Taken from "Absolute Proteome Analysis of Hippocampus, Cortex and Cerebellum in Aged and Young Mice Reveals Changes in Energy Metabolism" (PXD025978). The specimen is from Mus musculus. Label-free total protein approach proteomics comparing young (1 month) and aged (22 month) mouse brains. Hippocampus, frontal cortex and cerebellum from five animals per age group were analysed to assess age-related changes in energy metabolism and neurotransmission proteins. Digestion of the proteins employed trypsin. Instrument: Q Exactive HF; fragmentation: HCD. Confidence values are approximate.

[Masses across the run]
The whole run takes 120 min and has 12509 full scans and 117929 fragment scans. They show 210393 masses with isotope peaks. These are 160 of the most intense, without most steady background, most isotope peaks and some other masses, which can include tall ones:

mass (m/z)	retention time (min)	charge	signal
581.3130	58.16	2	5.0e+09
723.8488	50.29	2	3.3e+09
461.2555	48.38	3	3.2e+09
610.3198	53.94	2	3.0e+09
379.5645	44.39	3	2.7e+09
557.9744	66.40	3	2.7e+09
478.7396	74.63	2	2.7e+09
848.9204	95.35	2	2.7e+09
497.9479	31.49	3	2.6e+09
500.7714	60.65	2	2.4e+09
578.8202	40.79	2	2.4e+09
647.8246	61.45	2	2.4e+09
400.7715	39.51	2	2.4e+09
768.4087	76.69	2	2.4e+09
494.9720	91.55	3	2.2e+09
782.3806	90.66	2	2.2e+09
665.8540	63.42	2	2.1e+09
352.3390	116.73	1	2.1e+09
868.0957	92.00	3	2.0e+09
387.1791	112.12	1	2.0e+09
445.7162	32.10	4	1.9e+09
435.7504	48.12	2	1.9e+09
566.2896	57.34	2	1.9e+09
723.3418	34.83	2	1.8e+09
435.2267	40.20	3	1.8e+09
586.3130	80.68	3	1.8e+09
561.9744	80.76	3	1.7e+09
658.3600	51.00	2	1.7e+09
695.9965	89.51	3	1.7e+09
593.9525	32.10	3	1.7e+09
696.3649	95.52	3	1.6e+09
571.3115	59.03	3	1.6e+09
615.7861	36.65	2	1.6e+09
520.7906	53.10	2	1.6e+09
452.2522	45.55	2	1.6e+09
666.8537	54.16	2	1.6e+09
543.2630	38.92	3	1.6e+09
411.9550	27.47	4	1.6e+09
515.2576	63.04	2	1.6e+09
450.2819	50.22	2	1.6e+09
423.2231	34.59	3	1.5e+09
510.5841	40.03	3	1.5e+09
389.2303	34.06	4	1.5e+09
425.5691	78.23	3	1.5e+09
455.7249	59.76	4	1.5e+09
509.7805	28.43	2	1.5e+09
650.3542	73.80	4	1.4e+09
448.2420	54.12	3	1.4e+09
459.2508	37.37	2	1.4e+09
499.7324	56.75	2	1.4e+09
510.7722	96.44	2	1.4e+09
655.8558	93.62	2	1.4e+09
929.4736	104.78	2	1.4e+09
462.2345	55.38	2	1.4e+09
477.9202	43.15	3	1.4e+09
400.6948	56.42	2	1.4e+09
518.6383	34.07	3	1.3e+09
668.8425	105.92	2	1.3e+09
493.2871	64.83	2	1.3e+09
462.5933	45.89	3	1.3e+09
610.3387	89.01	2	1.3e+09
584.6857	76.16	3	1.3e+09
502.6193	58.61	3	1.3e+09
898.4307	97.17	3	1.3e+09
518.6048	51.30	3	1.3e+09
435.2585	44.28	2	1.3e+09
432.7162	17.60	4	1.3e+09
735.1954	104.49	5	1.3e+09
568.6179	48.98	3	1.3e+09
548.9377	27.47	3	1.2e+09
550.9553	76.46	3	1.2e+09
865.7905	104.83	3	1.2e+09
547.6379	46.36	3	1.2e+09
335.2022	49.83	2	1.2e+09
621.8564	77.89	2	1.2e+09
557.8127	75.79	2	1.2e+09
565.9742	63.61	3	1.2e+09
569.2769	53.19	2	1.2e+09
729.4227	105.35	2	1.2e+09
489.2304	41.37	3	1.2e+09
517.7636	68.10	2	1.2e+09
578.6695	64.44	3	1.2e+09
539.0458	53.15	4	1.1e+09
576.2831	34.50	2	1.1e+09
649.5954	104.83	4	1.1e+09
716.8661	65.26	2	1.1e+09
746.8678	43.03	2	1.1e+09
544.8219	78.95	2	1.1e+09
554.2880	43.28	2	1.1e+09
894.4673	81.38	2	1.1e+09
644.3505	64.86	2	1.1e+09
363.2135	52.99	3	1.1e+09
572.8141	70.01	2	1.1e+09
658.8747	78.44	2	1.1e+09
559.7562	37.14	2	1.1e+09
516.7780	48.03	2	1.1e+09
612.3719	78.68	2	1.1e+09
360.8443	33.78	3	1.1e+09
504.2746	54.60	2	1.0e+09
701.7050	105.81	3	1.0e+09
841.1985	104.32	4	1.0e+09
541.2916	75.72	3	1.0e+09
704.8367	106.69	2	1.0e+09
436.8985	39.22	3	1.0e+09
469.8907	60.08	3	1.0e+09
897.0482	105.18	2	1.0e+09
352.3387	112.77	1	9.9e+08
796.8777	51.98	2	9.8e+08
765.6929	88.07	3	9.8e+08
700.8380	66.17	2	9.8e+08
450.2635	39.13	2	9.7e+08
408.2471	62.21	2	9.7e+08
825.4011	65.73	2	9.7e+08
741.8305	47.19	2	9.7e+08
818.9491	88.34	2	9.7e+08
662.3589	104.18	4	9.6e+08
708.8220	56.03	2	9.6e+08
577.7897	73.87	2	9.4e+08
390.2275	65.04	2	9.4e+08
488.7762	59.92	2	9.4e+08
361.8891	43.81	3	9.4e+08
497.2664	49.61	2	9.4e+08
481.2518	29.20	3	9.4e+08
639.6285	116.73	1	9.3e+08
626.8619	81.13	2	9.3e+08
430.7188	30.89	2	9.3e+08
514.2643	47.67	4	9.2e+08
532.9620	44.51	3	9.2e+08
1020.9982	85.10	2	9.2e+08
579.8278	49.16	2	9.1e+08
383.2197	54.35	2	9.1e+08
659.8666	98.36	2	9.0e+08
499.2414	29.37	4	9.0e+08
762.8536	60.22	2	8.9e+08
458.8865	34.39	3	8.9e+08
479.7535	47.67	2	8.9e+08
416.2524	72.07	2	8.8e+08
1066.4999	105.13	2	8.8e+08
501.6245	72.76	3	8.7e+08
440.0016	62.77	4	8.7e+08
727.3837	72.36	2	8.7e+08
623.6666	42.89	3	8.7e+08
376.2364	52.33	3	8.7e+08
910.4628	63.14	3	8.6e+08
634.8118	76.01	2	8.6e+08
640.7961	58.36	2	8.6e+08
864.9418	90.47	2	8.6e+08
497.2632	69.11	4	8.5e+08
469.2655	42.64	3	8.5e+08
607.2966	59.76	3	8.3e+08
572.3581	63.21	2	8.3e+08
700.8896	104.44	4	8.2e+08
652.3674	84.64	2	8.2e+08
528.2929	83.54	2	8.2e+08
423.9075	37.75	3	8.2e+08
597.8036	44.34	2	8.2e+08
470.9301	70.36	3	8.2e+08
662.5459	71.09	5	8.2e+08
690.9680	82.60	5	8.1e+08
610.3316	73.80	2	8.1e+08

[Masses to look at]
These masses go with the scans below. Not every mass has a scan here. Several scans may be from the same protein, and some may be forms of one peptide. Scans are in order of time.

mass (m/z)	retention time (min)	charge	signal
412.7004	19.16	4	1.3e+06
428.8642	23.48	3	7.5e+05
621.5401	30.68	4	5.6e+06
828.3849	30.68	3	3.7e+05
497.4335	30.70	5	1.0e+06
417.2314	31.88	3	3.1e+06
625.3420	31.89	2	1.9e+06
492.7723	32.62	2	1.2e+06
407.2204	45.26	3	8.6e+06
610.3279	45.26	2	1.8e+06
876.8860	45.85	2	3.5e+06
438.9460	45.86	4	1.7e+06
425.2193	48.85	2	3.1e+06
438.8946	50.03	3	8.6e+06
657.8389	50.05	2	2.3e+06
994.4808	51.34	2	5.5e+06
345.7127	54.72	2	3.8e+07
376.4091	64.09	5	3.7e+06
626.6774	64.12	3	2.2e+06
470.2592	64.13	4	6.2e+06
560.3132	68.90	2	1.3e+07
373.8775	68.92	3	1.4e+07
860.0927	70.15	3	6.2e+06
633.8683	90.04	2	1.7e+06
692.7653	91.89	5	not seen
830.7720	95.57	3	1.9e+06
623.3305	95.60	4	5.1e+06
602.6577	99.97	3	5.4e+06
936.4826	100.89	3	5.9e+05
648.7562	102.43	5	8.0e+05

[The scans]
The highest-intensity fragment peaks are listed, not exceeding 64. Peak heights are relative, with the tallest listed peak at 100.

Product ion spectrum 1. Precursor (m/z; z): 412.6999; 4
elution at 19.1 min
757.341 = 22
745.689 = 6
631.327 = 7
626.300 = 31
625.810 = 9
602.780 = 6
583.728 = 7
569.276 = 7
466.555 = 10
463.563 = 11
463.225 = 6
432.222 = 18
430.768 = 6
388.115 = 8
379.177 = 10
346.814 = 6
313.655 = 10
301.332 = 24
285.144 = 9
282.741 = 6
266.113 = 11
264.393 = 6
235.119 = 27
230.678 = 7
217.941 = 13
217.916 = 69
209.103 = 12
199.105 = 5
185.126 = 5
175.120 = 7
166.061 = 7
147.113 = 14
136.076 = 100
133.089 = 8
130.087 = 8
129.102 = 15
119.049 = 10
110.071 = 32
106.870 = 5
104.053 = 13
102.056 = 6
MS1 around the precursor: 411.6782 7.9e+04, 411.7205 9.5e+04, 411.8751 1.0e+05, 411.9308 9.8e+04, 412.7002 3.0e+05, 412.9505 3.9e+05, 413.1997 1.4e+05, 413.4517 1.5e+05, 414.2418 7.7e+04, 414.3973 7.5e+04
Fragment matches: 102.056 = E immonium; 104.053 = M immonium; 110.071 = H immonium; 136.076 = Y immonium; 175.120 = y1; 209.103 = internal HA; 235.119 = internal PH; 285.144 = y4 2+; 313.655 = y5 2+; 379.177 = y6 2+; 432.222 = y3; 463.225 = y12 3+; 569.276 = y4; 625.810 = y11 2+; 626.300 = y5; 757.341 = y6
Proposed peptides:
1. YPHHATAIMGHQER (secure)
Source protein: Sickle tail protein (Skt, A2AQ25)

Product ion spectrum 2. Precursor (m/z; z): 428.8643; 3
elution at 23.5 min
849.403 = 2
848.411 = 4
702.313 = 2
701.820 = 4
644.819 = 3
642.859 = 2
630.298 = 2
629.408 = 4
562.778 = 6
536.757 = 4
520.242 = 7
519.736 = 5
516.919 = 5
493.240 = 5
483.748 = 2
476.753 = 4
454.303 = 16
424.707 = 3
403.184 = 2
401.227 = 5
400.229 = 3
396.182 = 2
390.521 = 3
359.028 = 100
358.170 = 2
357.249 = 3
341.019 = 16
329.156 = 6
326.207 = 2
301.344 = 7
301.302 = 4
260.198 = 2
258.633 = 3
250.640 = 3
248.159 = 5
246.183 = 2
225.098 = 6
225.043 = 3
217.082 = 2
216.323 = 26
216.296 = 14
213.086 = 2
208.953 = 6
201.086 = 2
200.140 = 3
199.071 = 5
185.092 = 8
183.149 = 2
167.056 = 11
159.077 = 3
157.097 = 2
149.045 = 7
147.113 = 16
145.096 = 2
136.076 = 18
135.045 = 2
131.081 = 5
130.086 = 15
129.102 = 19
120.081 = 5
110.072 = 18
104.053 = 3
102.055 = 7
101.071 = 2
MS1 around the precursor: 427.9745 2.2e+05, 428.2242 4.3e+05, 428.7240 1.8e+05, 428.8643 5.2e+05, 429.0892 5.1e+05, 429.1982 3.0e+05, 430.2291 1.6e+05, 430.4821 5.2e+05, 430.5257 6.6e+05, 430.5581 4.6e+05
Fragment matches: 104.053 = M immonium; 110.072 = H immonium; 120.081 = F immonium; 129.102 = y1-H2O; 130.086 = y1-NH3; 147.113 = y1; 185.092 = a2; 213.086 = b2; 248.159 = y2; 258.633 = y4 2+; 358.170 = y9 3+; 390.521 = y10 3+; 424.707 = y7 2+; 493.240 = y8 2+; 536.757 = y9 2+; 630.298 = y5; 848.411 = y7
Proposed peptides:
1. DPSHAFNHMTK (secure)
Source protein: Sickle tail protein (Skt, A2AQ25)

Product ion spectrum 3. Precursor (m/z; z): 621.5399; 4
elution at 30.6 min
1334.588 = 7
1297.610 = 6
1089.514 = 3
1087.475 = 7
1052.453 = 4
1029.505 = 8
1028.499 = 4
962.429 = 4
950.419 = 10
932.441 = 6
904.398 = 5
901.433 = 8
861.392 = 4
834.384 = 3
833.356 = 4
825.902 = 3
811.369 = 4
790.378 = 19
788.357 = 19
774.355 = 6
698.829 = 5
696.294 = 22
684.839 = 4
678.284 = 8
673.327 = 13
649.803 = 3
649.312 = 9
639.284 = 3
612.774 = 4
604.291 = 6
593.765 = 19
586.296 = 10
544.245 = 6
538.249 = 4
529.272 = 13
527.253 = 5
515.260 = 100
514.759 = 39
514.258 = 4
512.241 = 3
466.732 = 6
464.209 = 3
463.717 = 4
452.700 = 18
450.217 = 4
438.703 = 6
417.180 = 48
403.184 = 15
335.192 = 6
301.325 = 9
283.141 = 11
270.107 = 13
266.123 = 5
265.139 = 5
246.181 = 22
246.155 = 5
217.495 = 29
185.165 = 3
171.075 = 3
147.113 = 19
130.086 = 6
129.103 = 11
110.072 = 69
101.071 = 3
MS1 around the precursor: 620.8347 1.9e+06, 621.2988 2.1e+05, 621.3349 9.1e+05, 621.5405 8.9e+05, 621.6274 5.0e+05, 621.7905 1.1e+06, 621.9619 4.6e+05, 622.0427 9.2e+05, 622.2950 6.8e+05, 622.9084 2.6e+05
Fragment matches: 101.071 = Q immonium; 110.072 = H immonium; 129.103 = y1-H2O; 130.086 = y1-NH3; 147.113 = y1; 246.181 = y2; 266.123 = b2; 270.107 = internal PGD; 283.141 = internal PGQ; 417.180 = b7 2+; 452.700 = b8 2+; 527.253 = y16 3+; 544.245 = y11 2+; 593.765 = b11 2+; 649.312 = y13 2+; 678.284 = b6-H2O; 696.294 = b6; 698.829 = b13 2+; 790.378 = y16 2+; 825.902 = y17 2+; 833.356 = b7; 904.398 = b8; 950.419 = y10; 1087.475 = y11; 1297.610 = y13
Proposed peptides:
1. HQEETAHAPGQPLHCSTGSPGDVK (probable)
Source protein: Sickle tail protein (Skt, A2AQ25)

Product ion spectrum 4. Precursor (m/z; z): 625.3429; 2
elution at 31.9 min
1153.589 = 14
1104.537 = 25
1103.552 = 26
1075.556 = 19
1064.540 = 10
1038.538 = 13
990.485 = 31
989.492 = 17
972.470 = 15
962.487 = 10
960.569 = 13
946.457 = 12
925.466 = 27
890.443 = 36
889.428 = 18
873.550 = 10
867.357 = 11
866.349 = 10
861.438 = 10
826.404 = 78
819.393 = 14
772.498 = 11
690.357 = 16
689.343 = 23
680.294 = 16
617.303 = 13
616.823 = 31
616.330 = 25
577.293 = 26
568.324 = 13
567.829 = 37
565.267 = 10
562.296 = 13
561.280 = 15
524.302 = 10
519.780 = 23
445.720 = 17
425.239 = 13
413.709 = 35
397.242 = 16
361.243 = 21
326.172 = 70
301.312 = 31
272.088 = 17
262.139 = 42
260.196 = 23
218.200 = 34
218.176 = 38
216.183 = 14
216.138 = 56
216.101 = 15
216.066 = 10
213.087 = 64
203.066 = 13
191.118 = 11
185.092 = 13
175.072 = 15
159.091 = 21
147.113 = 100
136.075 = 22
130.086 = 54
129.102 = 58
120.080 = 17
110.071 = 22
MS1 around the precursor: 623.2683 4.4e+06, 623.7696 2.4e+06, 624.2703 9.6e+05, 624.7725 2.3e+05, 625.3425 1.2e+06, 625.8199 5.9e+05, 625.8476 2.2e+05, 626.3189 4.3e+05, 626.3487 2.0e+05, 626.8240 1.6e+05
Fragment matches: 129.102 = y1-H2O; 130.086 = y1-NH3; 147.113 = y1; 175.072 = a2; 203.066 = b2; 260.196 = y2; 272.088 = b3-H2O; 361.243 = y3; 524.302 = y10 2+; 567.829 = y11 2+; 616.330 = precursor-H2O 2+; 616.823 = precursor-NH3 2+; 772.498 = y7; 861.438 = a9; 873.550 = y8; 889.428 = b9; 960.569 = y9; 962.487 = a10; 972.470 = b10-H2O; 990.485 = b10; 1103.552 = b11
Proposed peptides:
1. DSSSTGRVVTLK (secure)
Source protein: Sickle tail protein (Skt, A2AQ25)

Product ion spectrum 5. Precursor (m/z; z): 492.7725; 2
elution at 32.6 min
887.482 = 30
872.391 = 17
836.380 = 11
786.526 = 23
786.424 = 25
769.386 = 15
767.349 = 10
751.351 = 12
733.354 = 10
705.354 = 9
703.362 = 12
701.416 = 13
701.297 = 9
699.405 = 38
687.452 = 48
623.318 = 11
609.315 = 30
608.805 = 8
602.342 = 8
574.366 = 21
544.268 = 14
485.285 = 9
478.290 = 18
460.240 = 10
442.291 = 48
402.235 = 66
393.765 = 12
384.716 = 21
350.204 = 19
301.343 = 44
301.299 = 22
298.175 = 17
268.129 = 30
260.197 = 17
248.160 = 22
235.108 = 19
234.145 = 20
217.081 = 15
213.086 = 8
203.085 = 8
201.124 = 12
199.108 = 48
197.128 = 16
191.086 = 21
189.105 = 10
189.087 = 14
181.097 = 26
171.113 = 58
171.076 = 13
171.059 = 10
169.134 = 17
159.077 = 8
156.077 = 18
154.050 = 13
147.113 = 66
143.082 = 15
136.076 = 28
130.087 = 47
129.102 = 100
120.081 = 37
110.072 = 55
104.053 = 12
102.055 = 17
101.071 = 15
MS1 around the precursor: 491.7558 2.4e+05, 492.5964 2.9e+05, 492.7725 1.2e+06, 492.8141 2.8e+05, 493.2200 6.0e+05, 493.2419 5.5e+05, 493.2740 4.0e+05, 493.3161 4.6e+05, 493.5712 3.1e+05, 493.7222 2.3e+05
Fragment matches: 129.102 = y1-H2O; 130.087 = y1-NH3; 147.113 = y1; 171.113 = a2; 181.097 = b2-H2O; 199.108 = b2; 234.145 = y2; 268.129 = b3-H2O; 298.175 = internal PSL; 350.204 = y7 2+; 384.716 = y8-H2O 2+; 402.235 = y4; 602.342 = y6; 699.405 = y7; 786.424 = y8; 887.482 = y9
Proposed peptides:
1. PTSPSLPASK (secure)
Source protein: Sickle tail protein (Skt, A2AQ25)

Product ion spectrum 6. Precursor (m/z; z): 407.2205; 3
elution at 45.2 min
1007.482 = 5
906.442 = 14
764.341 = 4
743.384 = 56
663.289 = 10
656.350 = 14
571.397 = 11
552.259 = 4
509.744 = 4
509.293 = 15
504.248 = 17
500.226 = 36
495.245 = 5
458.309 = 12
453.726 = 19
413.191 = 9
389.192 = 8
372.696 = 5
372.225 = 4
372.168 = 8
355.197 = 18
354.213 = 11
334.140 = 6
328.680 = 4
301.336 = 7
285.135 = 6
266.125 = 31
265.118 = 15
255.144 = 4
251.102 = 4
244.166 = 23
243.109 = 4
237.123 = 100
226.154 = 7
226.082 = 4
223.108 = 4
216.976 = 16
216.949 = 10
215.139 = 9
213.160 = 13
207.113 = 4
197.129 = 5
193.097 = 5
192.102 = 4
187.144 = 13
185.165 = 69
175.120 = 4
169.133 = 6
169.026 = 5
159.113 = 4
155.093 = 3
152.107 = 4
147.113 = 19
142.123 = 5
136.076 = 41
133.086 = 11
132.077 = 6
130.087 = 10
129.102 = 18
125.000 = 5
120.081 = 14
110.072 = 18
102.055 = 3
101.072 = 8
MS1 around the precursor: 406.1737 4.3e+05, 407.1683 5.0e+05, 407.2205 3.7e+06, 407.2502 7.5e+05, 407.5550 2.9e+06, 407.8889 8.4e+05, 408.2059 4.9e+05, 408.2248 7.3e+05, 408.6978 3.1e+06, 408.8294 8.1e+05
Fragment matches: 101.072 = Q immonium; 110.072 = H immonium; 120.081 = F immonium; 129.102 = y1-H2O; 130.087 = y1-NH3; 136.076 = Y immonium; 147.113 = y1; 185.165 = a2; 187.144 = internal LT-CO; 197.129 = internal LT-H2O; 213.160 = b2; 215.139 = internal LT; 223.108 = internal YS-CO; 226.154 = y2-H2O; 237.123 = internal TY-CO; 244.166 = y2; 251.102 = internal YS; 255.144 = y4 2+; 265.118 = internal TY; 266.125 = internal HQ; 285.135 = internal FH; 328.680 = y5 2+; 354.213 = y3-H2O; 355.197 = y3-NH3; 372.168 = internal SFH; 372.225 = y3; 413.191 = internal FHQ; 453.726 = y7 2+; 495.245 = y8-H2O 2+; 500.226 = internal SFHQ; 504.248 = y8 2+; 656.350 = y5; 743.384 = y6; 906.442 = y7; 1007.482 = y8
Proposed peptides:
1. VLTYSFHQPK (secure)
Source protein: Tripeptidyl-peptidase 2 (Tpp2, Q64514)

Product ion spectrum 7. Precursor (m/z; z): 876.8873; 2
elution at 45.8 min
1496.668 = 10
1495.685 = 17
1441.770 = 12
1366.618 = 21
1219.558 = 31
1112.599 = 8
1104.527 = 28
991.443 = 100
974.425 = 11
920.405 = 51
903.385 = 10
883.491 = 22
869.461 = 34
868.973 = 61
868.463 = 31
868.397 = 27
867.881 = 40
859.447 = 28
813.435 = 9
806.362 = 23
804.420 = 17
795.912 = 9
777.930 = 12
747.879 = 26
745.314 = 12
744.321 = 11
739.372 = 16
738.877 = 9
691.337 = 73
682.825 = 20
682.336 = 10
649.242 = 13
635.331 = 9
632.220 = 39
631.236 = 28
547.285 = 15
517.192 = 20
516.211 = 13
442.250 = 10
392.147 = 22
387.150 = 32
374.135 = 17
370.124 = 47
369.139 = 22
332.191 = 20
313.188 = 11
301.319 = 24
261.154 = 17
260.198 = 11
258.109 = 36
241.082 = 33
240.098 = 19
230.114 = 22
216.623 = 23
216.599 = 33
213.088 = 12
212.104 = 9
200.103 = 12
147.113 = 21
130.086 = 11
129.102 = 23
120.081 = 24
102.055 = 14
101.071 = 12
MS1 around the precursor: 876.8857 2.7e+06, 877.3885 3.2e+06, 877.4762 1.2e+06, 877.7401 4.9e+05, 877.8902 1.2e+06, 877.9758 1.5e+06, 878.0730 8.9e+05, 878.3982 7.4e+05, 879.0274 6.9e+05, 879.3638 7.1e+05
Fragment matches: 101.071 = a1; 102.055 = E immonium; 120.081 = F immonium; 129.102 = y1-H2O; 130.086 = y1-NH3; 147.113 = y1; 200.103 = internal QA; 230.114 = a2; 240.098 = b2-H2O; 241.082 = b2-NH3; 258.109 = b2; 261.154 = y2; 332.191 = y3; 369.139 = b3-H2O; 370.124 = b3-NH3; 374.135 = internal EFD-H2O; 387.150 = b3; 392.147 = internal EFD; 516.211 = b4-H2O; 517.192 = b4-NH3; 547.285 = y5; 631.236 = b5-H2O; 632.220 = b5-NH3; 649.242 = b5; 691.337 = y7; 744.321 = b6-H2O; 745.314 = b6-NH3; 806.362 = y8; 867.881 = precursor-H2O 2+; 903.385 = y9-NH3; 920.405 = y9; 974.425 = y10-NH3; 991.443 = y10; 1104.527 = y11; 1219.558 = y12; 1366.618 = y13; 1495.685 = y14
Proposed peptides:
1. QEEFDIANN[Deamidated]GSSQANK (secure)
Source protein: Tripeptidyl-peptidase 2 (Tpp2, Q64514)

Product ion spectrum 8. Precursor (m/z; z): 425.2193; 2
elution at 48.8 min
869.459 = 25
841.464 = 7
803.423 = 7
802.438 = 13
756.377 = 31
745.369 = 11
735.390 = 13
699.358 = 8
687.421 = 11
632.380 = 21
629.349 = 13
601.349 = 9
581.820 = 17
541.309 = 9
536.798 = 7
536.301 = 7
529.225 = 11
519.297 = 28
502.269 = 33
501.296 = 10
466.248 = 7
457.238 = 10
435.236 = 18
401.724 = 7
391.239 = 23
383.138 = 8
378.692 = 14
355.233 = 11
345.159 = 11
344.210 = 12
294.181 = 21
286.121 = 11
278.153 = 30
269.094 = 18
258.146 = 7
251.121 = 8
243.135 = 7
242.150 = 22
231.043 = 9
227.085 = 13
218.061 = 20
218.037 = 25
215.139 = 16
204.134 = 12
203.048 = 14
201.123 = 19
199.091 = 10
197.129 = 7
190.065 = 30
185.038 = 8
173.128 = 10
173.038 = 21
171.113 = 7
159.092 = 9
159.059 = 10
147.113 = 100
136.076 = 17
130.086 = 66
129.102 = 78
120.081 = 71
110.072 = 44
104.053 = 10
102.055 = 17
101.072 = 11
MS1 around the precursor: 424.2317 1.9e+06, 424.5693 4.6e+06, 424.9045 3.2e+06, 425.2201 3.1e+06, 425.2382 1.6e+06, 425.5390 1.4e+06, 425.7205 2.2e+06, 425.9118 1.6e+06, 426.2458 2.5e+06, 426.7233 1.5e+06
Fragment matches: 101.072 = Q immonium; 104.053 = M immonium; 129.102 = y1-H2O; 130.086 = y1-NH3; 147.113 = y1; 190.065 = a2; 218.061 = b2; 278.153 = y2; 345.159 = internal CIQ; 355.233 = internal IQL; 391.239 = y3; 502.269 = y4-NH3; 519.297 = y4; 632.380 = y5; 735.390 = y6
Proposed peptides:
1. NCIQLMK (secure)
Source protein: Tripeptidyl-peptidase 2 (Tpp2, Q64514)

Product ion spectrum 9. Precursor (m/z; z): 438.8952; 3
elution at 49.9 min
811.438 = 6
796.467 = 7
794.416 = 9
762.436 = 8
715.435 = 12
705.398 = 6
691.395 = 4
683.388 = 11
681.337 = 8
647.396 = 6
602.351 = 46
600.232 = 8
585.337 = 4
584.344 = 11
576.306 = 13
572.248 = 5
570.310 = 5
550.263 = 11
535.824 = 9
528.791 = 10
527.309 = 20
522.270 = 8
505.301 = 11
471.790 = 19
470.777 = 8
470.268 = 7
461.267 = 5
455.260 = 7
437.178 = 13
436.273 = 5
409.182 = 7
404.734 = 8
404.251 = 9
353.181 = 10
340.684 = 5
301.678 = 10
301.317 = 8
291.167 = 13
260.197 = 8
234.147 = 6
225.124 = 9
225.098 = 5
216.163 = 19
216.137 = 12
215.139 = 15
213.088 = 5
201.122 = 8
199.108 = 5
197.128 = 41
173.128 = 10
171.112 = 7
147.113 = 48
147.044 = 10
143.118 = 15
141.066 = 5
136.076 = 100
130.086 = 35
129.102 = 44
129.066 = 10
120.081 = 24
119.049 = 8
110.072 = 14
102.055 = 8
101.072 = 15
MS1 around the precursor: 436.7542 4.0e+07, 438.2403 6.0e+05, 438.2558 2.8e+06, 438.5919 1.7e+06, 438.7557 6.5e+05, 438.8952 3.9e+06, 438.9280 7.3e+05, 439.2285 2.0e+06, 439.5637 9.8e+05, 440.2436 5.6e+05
Fragment matches: 110.072 = H immonium; 129.102 = y1-H2O; 130.086 = y1-NH3; 136.076 = Y immonium; 143.118 = internal LG-CO; 147.113 = y1; 171.112 = internal LG; 197.128 = internal TL-H2O; 199.108 = internal PT; 213.088 = internal PD; 215.139 = internal TL; 216.137 = y2-H2O; 225.098 = internal SH; 234.147 = y2; 291.167 = y3; 301.678 = y6 2+; 404.251 = y4; 437.178 = internal PDSH; 461.267 = y9-H2O 2+; 470.268 = y9 2+; 505.301 = y5; 550.263 = internal PDSHL; 572.248 = a5; 576.306 = y11 2+; 584.344 = y6-H2O; 600.232 = b5; 602.351 = y6; 715.435 = y7
Proposed peptides:
1. YPDSHLPTLGSK (secure)
Source protein: Sickle tail protein (Skt, A2AQ25)

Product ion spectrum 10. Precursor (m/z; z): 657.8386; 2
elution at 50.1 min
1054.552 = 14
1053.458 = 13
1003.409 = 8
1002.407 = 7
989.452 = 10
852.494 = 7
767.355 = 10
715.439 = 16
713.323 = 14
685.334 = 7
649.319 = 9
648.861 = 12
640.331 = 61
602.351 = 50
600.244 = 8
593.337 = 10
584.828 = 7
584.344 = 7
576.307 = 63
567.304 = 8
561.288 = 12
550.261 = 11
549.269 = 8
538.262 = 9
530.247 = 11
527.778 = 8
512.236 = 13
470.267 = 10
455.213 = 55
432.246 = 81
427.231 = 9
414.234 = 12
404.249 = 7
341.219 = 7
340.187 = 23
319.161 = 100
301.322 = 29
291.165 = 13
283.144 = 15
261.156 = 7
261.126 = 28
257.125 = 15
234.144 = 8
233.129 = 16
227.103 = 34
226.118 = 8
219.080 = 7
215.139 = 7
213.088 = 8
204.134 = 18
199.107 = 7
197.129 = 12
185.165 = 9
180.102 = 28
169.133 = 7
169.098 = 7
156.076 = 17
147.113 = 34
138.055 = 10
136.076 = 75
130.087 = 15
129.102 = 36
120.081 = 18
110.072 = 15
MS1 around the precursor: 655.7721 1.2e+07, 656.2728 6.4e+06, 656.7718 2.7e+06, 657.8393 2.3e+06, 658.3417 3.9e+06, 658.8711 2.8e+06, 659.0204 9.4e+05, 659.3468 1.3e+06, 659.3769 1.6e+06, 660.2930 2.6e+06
Same neutral mass as scan 9, in a different charge state and at about the same time. Shared peaks include that scan's y1, y2, y3, y4, y6, y7, y9 2+ and y11 2+.
Fragment matches: 110.072 = H immonium; 129.102 = y1-H2O; 130.087 = y1-NH3; 136.076 = Y immonium; 147.113 = y1; 233.129 = a2; 234.144 = y2; 261.126 = b2; 291.165 = y3; 404.249 = y4; 470.267 = y9 2+; 527.778 = y10 2+; 550.261 = internal PDSHL; 567.304 = y11-H2O 2+; 576.307 = y11 2+; 584.344 = y6-H2O; 600.244 = b5; 602.351 = y6; 649.319 = precursor-NH3 2+; 685.334 = a6; 713.323 = b6; 715.439 = y7; 852.494 = y8; 1054.552 = y10
Proposed peptides:
1. YPDSHLPTLGSK (secure)
Source protein: Sickle tail protein (Skt, A2AQ25)

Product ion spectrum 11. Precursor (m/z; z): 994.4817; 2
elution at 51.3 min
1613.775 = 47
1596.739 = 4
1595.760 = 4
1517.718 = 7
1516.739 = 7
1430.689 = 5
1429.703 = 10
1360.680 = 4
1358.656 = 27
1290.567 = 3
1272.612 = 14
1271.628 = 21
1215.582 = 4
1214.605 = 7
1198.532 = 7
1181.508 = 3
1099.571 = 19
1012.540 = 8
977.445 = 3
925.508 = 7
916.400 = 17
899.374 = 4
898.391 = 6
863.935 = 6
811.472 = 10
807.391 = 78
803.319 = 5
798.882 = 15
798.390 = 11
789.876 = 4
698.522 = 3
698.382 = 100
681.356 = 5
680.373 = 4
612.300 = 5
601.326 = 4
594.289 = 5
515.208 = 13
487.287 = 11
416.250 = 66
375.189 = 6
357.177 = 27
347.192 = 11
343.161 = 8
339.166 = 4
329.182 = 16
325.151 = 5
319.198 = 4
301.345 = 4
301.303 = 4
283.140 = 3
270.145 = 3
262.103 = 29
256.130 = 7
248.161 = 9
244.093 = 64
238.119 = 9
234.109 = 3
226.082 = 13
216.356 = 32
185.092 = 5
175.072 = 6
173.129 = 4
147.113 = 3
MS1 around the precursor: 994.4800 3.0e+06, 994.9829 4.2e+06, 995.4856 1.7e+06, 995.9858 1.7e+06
Fragment matches: 147.113 = y1; 175.072 = b2; 185.092 = internal PS; 234.109 = a3; 238.119 = internal PSA-H2O; 244.093 = b3-H2O; 248.161 = y2; 256.130 = internal PSA; 262.103 = b3; 270.145 = internal PAT; 283.140 = internal PNA; 319.198 = y3; 343.161 = internal PSAS; 347.192 = a4; 357.177 = b4-H2O; 375.189 = b4; 416.250 = y4; 487.287 = y5; 515.208 = internal PSASGD; 601.326 = y6; 612.300 = b7-H2O; 680.373 = y7-H2O; 681.356 = y7-NH3; 698.382 = y7; 798.390 = y17-H2O 2+; 798.882 = y17-NH3 2+; 807.391 = y17 2+; 811.472 = y8; 863.935 = y18 2+; 925.508 = y9; 1012.540 = y10; 1099.571 = y11; 1214.605 = y12; 1271.628 = y13; 1290.567 = b14; 1358.656 = y14; 1429.703 = y15; 1516.739 = y16; 1595.760 = y17-H2O; 1596.739 = y17-NH3; 1613.775 = y17
Proposed peptides:
1. SSSLPSASGDSSNLPNAPATK (secure)
Source protein: Sickle tail protein (Skt, A2AQ25)

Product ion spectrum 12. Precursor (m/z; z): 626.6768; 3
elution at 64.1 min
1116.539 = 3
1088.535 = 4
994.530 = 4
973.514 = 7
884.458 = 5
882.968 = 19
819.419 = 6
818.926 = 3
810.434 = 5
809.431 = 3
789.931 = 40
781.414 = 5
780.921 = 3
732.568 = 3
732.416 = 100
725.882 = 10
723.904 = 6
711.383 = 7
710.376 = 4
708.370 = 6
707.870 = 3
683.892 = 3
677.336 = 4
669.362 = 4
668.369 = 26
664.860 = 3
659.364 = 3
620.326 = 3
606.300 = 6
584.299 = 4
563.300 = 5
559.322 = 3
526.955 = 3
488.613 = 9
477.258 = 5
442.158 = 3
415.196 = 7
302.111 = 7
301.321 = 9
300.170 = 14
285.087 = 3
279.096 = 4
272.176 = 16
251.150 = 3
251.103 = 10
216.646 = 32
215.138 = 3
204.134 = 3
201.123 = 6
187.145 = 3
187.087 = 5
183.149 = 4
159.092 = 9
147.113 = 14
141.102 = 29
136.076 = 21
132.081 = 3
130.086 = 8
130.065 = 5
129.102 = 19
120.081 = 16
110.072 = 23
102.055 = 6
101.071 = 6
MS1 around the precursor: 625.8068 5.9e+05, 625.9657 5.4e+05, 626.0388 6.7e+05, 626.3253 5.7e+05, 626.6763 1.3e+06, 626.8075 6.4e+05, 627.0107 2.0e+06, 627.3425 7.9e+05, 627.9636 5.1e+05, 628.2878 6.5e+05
Fragment matches: 102.055 = E immonium; 110.072 = H immonium; 129.102 = y1-H2O; 130.086 = y1-NH3; 147.113 = y1; 159.092 = W immonium; 251.150 = internal IH; 272.176 = a2; 300.170 = b2; 302.111 = internal WD; 415.196 = b3; 477.258 = y4; 488.613 = y13 3+; 526.955 = y14 3+; 606.300 = y5; 677.336 = y6; 683.892 = y12 2+; 723.904 = y13-NH3 2+; 732.416 = y13 2+; 780.921 = y14-H2O 2+; 781.414 = y14-NH3 2+; 789.931 = y14 2+; 882.968 = y15 2+
Proposed peptides:
1. IWDPIHRVALAEACRK (secure)
Source protein: Tripeptidyl-peptidase 2 (Tpp2, Q64514)

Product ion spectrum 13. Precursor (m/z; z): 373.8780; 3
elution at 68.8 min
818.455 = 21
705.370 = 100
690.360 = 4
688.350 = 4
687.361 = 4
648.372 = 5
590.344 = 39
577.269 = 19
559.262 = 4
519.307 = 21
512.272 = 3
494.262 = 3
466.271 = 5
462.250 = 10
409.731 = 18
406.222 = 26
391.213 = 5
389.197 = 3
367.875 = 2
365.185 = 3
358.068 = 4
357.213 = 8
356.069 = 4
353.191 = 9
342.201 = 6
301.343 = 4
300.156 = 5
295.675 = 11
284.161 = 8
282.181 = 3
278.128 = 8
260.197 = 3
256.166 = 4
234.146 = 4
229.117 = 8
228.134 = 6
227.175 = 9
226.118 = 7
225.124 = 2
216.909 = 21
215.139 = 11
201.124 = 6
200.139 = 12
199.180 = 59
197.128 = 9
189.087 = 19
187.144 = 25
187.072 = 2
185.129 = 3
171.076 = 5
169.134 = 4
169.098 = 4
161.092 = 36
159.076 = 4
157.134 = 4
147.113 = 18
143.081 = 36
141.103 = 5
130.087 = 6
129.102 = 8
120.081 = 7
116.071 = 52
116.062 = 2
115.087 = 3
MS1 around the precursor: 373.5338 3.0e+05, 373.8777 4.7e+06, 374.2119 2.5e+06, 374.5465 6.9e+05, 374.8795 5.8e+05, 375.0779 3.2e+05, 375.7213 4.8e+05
Fragment matches: 129.102 = y1-H2O; 130.087 = y1-NH3; 147.113 = y1; 157.134 = internal AL-CO; 159.076 = internal DA-CO; 161.092 = a2; 171.076 = b2-H2O; 185.129 = internal AL; 187.072 = internal DA; 187.144 = internal TL-CO; 189.087 = b2; 197.128 = internal TL-H2O; 199.180 = internal LI-CO; 201.124 = internal ID-CO; 215.139 = internal TL; 227.175 = internal LI; 229.117 = internal ID; 284.161 = b3-H2O; 295.675 = y5 2+; 300.156 = internal IDA; 342.201 = internal LID; 353.191 = y6 2+; 367.875 = precursor-H2O 3+; 389.197 = y3-NH3; 406.222 = y3; 409.731 = y7 2+; 466.271 = y8 2+; 512.272 = b5-H2O; 519.307 = y4; 590.344 = y5; 687.361 = y6-H2O; 688.350 = y6-NH3; 705.370 = y6; 818.455 = y7
Proposed peptides:
1. STLIDALCRK (secure)
Source protein: Tripeptidyl-peptidase 2 (Tpp2, Q64514)

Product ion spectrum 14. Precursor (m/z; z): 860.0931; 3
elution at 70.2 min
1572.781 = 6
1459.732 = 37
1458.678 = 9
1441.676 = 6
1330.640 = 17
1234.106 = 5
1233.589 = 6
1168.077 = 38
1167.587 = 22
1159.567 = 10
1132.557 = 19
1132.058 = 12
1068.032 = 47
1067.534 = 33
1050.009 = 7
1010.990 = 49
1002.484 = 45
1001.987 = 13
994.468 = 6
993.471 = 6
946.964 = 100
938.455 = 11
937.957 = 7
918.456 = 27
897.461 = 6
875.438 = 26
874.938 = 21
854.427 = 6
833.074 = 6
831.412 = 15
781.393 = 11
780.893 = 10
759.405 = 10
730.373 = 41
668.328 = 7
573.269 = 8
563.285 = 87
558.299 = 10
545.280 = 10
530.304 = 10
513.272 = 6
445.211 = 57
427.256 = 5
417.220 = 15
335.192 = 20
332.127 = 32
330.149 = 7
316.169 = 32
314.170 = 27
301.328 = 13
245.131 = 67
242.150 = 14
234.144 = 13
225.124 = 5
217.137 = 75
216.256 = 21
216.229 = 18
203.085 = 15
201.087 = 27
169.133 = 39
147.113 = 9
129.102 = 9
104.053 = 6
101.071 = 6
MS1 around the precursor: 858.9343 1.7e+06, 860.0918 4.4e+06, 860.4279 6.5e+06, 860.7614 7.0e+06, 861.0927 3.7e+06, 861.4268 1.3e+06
Fragment matches: 101.071 = Q immonium; 104.053 = M immonium; 129.102 = y1-H2O; 147.113 = y1; 201.087 = internal AE; 203.085 = internal MA; 217.137 = a2; 234.144 = y2; 242.150 = internal LQ; 245.131 = b2; 314.170 = internal AEL; 316.169 = b3; 330.149 = internal PMT; 332.127 = internal MAE; 335.192 = y3; 445.211 = b4; 530.304 = a5; 545.280 = y5-H2O; 558.299 = b5; 563.285 = y5; 730.373 = y13 2+; 759.405 = y7; 780.893 = y14 2+; 781.393 = y14 2+ 13C; 831.412 = y15 2+; 854.427 = precursor-NH3 3+; 874.938 = y16 2+; 875.438 = y16 2+ 13C; 918.456 = y17 2+; 937.957 = y18-H2O 2+; 938.455 = y18-NH3 2+; 946.964 = y18 2+; 1001.987 = y19-H2O 2+; 1002.484 = y19-NH3 2+; 1010.990 = y19 2+; 1067.534 = y20 2+; 1068.032 = y20 2+ 13C; 1132.058 = y21 2+; 1132.557 = y21 2+ 13C; 1167.587 = y22 2+; 1459.732 = y13
Proposed peptides:
1. IMAELQGSSTTPQTSRMPVPMTSK (secure)
Source protein: a variant or close relative of Sickle tail protein (Skt, A2AQ25)

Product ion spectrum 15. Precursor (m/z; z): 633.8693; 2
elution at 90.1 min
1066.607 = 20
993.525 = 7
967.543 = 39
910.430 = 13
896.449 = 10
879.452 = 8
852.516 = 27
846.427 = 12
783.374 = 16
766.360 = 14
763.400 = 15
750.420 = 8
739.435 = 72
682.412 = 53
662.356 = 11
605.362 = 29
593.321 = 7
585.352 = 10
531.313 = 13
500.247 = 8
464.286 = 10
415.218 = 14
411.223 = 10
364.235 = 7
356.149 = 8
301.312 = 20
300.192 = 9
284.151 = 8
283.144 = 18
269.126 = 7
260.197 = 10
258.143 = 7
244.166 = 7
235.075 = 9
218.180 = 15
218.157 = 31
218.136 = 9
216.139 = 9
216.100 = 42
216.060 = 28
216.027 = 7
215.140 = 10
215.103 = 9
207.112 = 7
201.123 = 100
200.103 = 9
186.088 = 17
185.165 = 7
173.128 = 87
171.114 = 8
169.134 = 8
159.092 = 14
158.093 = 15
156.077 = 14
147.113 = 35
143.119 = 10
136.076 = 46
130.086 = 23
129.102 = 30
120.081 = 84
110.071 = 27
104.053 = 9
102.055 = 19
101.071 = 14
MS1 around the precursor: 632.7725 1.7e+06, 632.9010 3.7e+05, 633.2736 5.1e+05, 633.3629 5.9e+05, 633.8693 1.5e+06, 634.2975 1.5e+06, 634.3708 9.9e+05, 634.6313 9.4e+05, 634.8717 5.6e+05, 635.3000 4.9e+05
Fragment matches: 102.055 = E immonium; 129.102 = y1-H2O; 130.086 = y1-NH3; 147.113 = y1; 173.128 = a2; 201.123 = b2; 258.143 = y2-H2O; 300.192 = b3; 415.218 = b4; 682.412 = y6; 739.435 = y7; 852.516 = y8; 967.543 = y9; 1066.607 = y10
Proposed peptides:
1. SLVDLGPPLVEK (secure)
Source protein: Sickle tail protein (Skt, A2AQ25)

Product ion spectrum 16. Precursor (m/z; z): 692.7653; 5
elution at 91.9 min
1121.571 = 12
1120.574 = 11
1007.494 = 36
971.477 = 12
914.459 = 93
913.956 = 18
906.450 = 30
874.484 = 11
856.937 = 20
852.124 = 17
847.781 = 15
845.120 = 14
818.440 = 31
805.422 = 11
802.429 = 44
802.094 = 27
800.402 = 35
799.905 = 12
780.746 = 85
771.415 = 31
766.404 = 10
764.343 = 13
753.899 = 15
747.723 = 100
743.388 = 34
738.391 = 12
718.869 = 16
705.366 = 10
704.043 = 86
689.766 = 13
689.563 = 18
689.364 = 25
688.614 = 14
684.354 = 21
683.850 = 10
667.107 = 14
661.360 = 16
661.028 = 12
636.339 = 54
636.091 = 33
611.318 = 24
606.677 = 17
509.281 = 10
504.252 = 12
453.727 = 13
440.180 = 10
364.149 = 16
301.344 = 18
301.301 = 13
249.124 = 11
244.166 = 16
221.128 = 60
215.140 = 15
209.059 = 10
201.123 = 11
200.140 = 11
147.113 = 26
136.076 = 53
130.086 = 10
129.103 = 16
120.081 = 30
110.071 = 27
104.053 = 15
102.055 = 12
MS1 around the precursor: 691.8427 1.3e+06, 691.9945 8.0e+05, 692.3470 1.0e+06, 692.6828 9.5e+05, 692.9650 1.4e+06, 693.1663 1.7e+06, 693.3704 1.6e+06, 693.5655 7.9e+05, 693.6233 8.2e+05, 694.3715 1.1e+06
Relative to scan 6, the neutral mass is about 2240.15 Da heavier. The peaks in common include that scan's y1, y2, y6, y7, y7 2+, y8 and y8 2+.
Fragment matches: 102.055 = E immonium; 104.053 = M immonium; 110.071 = H immonium; 120.081 = F immonium; 129.103 = y1-H2O; 130.086 = y1-NH3; 136.076 = Y immonium; 147.113 = y1; 215.140 = internal LT; 244.166 = y2; 453.727 = y7 2+; 504.252 = y8 2+; 509.281 = y4; 606.677 = b16 3+; 661.028 = b17 3+; 661.360 = b17 3+ 13C; 689.364 = precursor-NH3 5+; 689.563 = precursor-NH3 5+ 13C; 689.766 = precursor-NH3 5+ 13C2; 704.043 = b18 3+; 743.388 = y6; 747.723 = b19 3+; 780.746 = b20 3+; 818.440 = b21 3+; 852.124 = b22 3+; 906.450 = y7; 1007.494 = y8; 1120.574 = y9; 1121.571 = y9 13C
Proposed peptides:
1. TRPLGSRDVLPNNRQLYEMVLTYSFHQPK (probable)
Source protein: Tripeptidyl-peptidase 2 (Tpp2, Q64514)

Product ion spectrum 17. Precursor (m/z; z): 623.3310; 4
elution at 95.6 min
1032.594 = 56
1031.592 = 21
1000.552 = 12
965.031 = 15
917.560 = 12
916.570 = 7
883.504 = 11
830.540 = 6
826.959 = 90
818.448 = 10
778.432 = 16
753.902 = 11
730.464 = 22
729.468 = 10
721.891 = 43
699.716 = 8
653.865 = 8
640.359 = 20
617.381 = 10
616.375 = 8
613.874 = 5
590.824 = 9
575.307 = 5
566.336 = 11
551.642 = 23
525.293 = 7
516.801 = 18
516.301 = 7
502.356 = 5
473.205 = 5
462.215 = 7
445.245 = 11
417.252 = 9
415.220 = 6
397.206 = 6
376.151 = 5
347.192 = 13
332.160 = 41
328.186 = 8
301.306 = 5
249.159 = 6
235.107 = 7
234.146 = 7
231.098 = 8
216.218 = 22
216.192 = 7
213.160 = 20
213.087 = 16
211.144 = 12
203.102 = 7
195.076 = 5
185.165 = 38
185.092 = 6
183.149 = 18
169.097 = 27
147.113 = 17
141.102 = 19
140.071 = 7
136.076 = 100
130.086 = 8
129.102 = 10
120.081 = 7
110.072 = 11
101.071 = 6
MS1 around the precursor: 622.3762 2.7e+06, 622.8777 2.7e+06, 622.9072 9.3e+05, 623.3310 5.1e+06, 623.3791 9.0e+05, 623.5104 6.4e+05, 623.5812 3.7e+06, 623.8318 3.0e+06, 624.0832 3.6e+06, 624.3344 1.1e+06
Fragment matches: 101.071 = Q immonium; 110.072 = H immonium; 129.102 = y1-H2O; 130.086 = y1-NH3; 136.076 = Y immonium; 141.102 = internal PA-CO; 147.113 = y1; 169.097 = internal PA; 183.149 = internal LP-CO; 203.102 = a2; 211.144 = internal LP; 213.087 = b2-H2O; 231.098 = b2; 235.107 = internal AY; 332.160 = internal YPA; 347.192 = y3; 376.151 = b3-H2O; 445.245 = internal PAYL; 462.215 = y4; 473.205 = b4-H2O; 551.642 = y14 3+; 575.307 = y5; 590.824 = y10 2+; 640.359 = y11 2+; 699.716 = y18 3+; 721.891 = y12 2+; 778.432 = y13 2+; 818.448 = y14-NH3 2+; 826.959 = y14 2+; 883.504 = y15 2+; 965.031 = y16 2+; 1000.552 = y17 2+
Proposed peptides:
1. ETYPAYLPLYVARLHQLDAEK (secure)
Source protein: Tripeptidyl-peptidase 2 (Tpp2, Q64514)

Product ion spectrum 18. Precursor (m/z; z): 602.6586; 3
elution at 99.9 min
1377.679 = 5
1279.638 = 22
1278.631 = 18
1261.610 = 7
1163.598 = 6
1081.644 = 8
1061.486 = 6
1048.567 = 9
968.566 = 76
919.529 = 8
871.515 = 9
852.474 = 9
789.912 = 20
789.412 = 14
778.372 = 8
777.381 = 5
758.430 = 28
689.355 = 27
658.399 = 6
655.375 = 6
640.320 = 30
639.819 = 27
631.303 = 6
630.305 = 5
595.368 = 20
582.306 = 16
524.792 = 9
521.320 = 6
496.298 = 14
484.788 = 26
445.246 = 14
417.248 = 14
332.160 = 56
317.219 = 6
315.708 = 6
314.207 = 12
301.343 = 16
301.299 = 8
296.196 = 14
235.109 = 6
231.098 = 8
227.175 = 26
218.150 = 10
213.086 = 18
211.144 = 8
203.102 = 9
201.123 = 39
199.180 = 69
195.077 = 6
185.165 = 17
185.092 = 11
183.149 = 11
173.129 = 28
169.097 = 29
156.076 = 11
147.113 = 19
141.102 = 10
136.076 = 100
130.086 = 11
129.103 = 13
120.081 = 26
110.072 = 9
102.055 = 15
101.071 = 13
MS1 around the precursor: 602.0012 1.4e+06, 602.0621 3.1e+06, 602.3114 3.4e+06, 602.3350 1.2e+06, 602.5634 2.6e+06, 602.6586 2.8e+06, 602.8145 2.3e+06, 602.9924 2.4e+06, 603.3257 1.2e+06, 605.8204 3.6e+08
Fragment matches: 102.055 = a1; 110.072 = H immonium; 136.076 = Y immonium; 156.076 = y1; 203.102 = a2; 213.086 = b2-H2O; 231.098 = b2; 332.160 = internal YPA; 445.246 = internal PAYL; 484.788 = y8 2+; 496.298 = y4; 595.368 = y5; 758.430 = y6; 871.515 = y7; 968.566 = y8; 1081.644 = y9
Proposed peptides:
1. ETYPAYLPLYVARLH (secure)
Source protein: Tripeptidyl-peptidase 2 (Tpp2, Q64514)

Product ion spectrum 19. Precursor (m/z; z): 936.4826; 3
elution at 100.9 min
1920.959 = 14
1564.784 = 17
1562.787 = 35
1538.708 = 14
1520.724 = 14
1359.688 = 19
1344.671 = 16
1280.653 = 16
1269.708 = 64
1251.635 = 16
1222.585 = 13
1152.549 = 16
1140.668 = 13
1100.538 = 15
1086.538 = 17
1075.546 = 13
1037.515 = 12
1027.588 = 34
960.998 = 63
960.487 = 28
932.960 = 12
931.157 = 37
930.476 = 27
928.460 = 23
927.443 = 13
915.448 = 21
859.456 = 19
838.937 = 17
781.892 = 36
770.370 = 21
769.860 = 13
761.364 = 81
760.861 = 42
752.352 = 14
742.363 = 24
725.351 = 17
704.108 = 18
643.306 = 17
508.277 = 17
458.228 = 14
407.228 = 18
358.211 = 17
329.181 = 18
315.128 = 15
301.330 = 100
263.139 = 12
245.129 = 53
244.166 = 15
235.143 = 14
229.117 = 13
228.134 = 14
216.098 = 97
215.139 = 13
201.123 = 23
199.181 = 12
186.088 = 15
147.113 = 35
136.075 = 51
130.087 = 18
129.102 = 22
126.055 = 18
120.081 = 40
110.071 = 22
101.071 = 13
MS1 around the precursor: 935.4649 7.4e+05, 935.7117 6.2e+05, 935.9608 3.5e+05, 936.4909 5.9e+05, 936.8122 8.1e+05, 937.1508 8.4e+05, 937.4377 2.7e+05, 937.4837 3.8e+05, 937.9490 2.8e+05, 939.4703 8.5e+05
Fragment matches: none
Proposed peptides: no peptide assigned

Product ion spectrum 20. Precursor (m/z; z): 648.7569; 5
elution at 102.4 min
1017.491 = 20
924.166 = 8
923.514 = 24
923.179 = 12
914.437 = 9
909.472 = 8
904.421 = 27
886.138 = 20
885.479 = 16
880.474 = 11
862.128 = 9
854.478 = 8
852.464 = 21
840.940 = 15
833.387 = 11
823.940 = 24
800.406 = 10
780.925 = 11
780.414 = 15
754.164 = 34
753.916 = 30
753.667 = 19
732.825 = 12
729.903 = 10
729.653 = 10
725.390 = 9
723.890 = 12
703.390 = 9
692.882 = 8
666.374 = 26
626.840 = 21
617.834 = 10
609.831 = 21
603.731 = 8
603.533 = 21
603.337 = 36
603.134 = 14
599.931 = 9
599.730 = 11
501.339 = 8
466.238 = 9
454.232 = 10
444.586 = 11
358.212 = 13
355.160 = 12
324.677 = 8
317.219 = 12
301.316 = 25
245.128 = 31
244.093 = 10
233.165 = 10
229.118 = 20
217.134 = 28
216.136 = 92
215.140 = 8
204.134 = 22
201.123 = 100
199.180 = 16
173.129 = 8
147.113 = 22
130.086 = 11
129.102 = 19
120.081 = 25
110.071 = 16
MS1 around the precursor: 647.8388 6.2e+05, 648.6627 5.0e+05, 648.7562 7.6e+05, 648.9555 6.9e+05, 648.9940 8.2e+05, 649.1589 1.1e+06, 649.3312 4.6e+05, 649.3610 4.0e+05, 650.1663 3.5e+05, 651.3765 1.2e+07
Fragment matches: 110.071 = H immonium; 120.081 = F immonium; 129.102 = y1-H2O; 130.086 = y1-NH3; 147.113 = y1; 201.123 = a2; 204.134 = y2; 229.118 = b2; 317.219 = y3; 358.212 = internal LPF; 444.586 = y12 3+; 501.339 = y5; 603.134 = y27 5+; 603.337 = y27 5+ 13C; 603.533 = y27 5+ 13C2; 603.731 = y27 5+ 13C3; 609.831 = y11 2+; 666.374 = y12 2+; 723.890 = y13 2+; 823.940 = y15 2+; 852.464 = y23 3+; 885.479 = y24 3+; 909.472 = b8; 923.179 = y25 3+; 923.514 = y25 3+ 13C
Proposed peptides:
1. DLPFIVSHRLSNTLSLDIHENHSLALLGK (secure)
Source protein: Tripeptidyl-peptidase 2 (Tpp2, Q64514)

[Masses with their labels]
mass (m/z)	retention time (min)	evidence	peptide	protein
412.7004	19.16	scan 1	YPHHATAIMGHQER	Skt
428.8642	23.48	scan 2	DPSHAFNHMTK	Skt
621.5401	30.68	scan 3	HQEETAHAPGQPLHCSTGSPGDVK	Skt
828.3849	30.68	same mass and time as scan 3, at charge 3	HQEETAHAPGQPLHCSTGSPGDVK	Skt
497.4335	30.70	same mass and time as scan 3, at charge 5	HQEETAHAPGQPLHCSTGSPGDVK	Skt
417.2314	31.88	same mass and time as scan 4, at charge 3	DSSSTGRVVTLK	Skt
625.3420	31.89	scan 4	DSSSTGRVVTLK	Skt
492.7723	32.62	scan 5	PTSPSLPASK	Skt
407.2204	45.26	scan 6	VLTYSFHQPK	Tpp2
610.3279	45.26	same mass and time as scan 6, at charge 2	VLTYSFHQPK	Tpp2
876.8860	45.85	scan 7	QEEFDIANN[Deamidated]GSSQANK	Tpp2
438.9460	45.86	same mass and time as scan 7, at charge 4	QEEFDIANN[Deamidated]GSSQANK	Tpp2
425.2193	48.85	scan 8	NCIQLMK	Tpp2
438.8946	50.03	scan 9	YPDSHLPTLGSK	Skt
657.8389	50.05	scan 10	YPDSHLPTLGSK	Skt
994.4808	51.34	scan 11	SSSLPSASGDSSNLPNAPATK	Skt
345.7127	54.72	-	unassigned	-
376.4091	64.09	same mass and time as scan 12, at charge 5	IWDPIHRVALAEACRK	Tpp2
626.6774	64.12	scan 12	IWDPIHRVALAEACRK	Tpp2
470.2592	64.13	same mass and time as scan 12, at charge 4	IWDPIHRVALAEACRK	Tpp2
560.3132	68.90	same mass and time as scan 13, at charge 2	STLIDALCRK	Tpp2
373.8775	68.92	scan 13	STLIDALCRK	Tpp2
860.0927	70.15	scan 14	IMAELQGSSTTPQTSRMPVPMTSK	a variant or close relative of Skt
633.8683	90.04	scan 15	SLVDLGPPLVEK	Skt
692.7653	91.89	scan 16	TRPLGSRDVLPNNRQLYEMVLTYSFHQPK	Tpp2
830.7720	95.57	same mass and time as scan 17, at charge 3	ETYPAYLPLYVARLHQLDAEK	Tpp2
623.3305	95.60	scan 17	ETYPAYLPLYVARLHQLDAEK	Tpp2
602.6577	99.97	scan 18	ETYPAYLPLYVARLH	Tpp2
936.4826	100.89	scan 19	unassigned	-
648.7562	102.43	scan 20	DLPFIVSHRLSNTLSLDIHENHSLALLGK	Tpp2

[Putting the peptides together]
- Scans 1, 2, 3, 4, 5, 9, 10, 11, 14 and 15: 9 peptides of Sickle tail protein (Skt, A2AQ25) or of its close relatives.
- Scans 6, 7, 8, 12, 13, 16, 17, 18 and 20: 9 peptides of Tripeptidyl-peptidase 2 (Tpp2, Q64514). These scans cover residues 137-168, 804-832, 905-933, 1060-1080, 1131-1140 and 1230-1236 of its 1262 residues.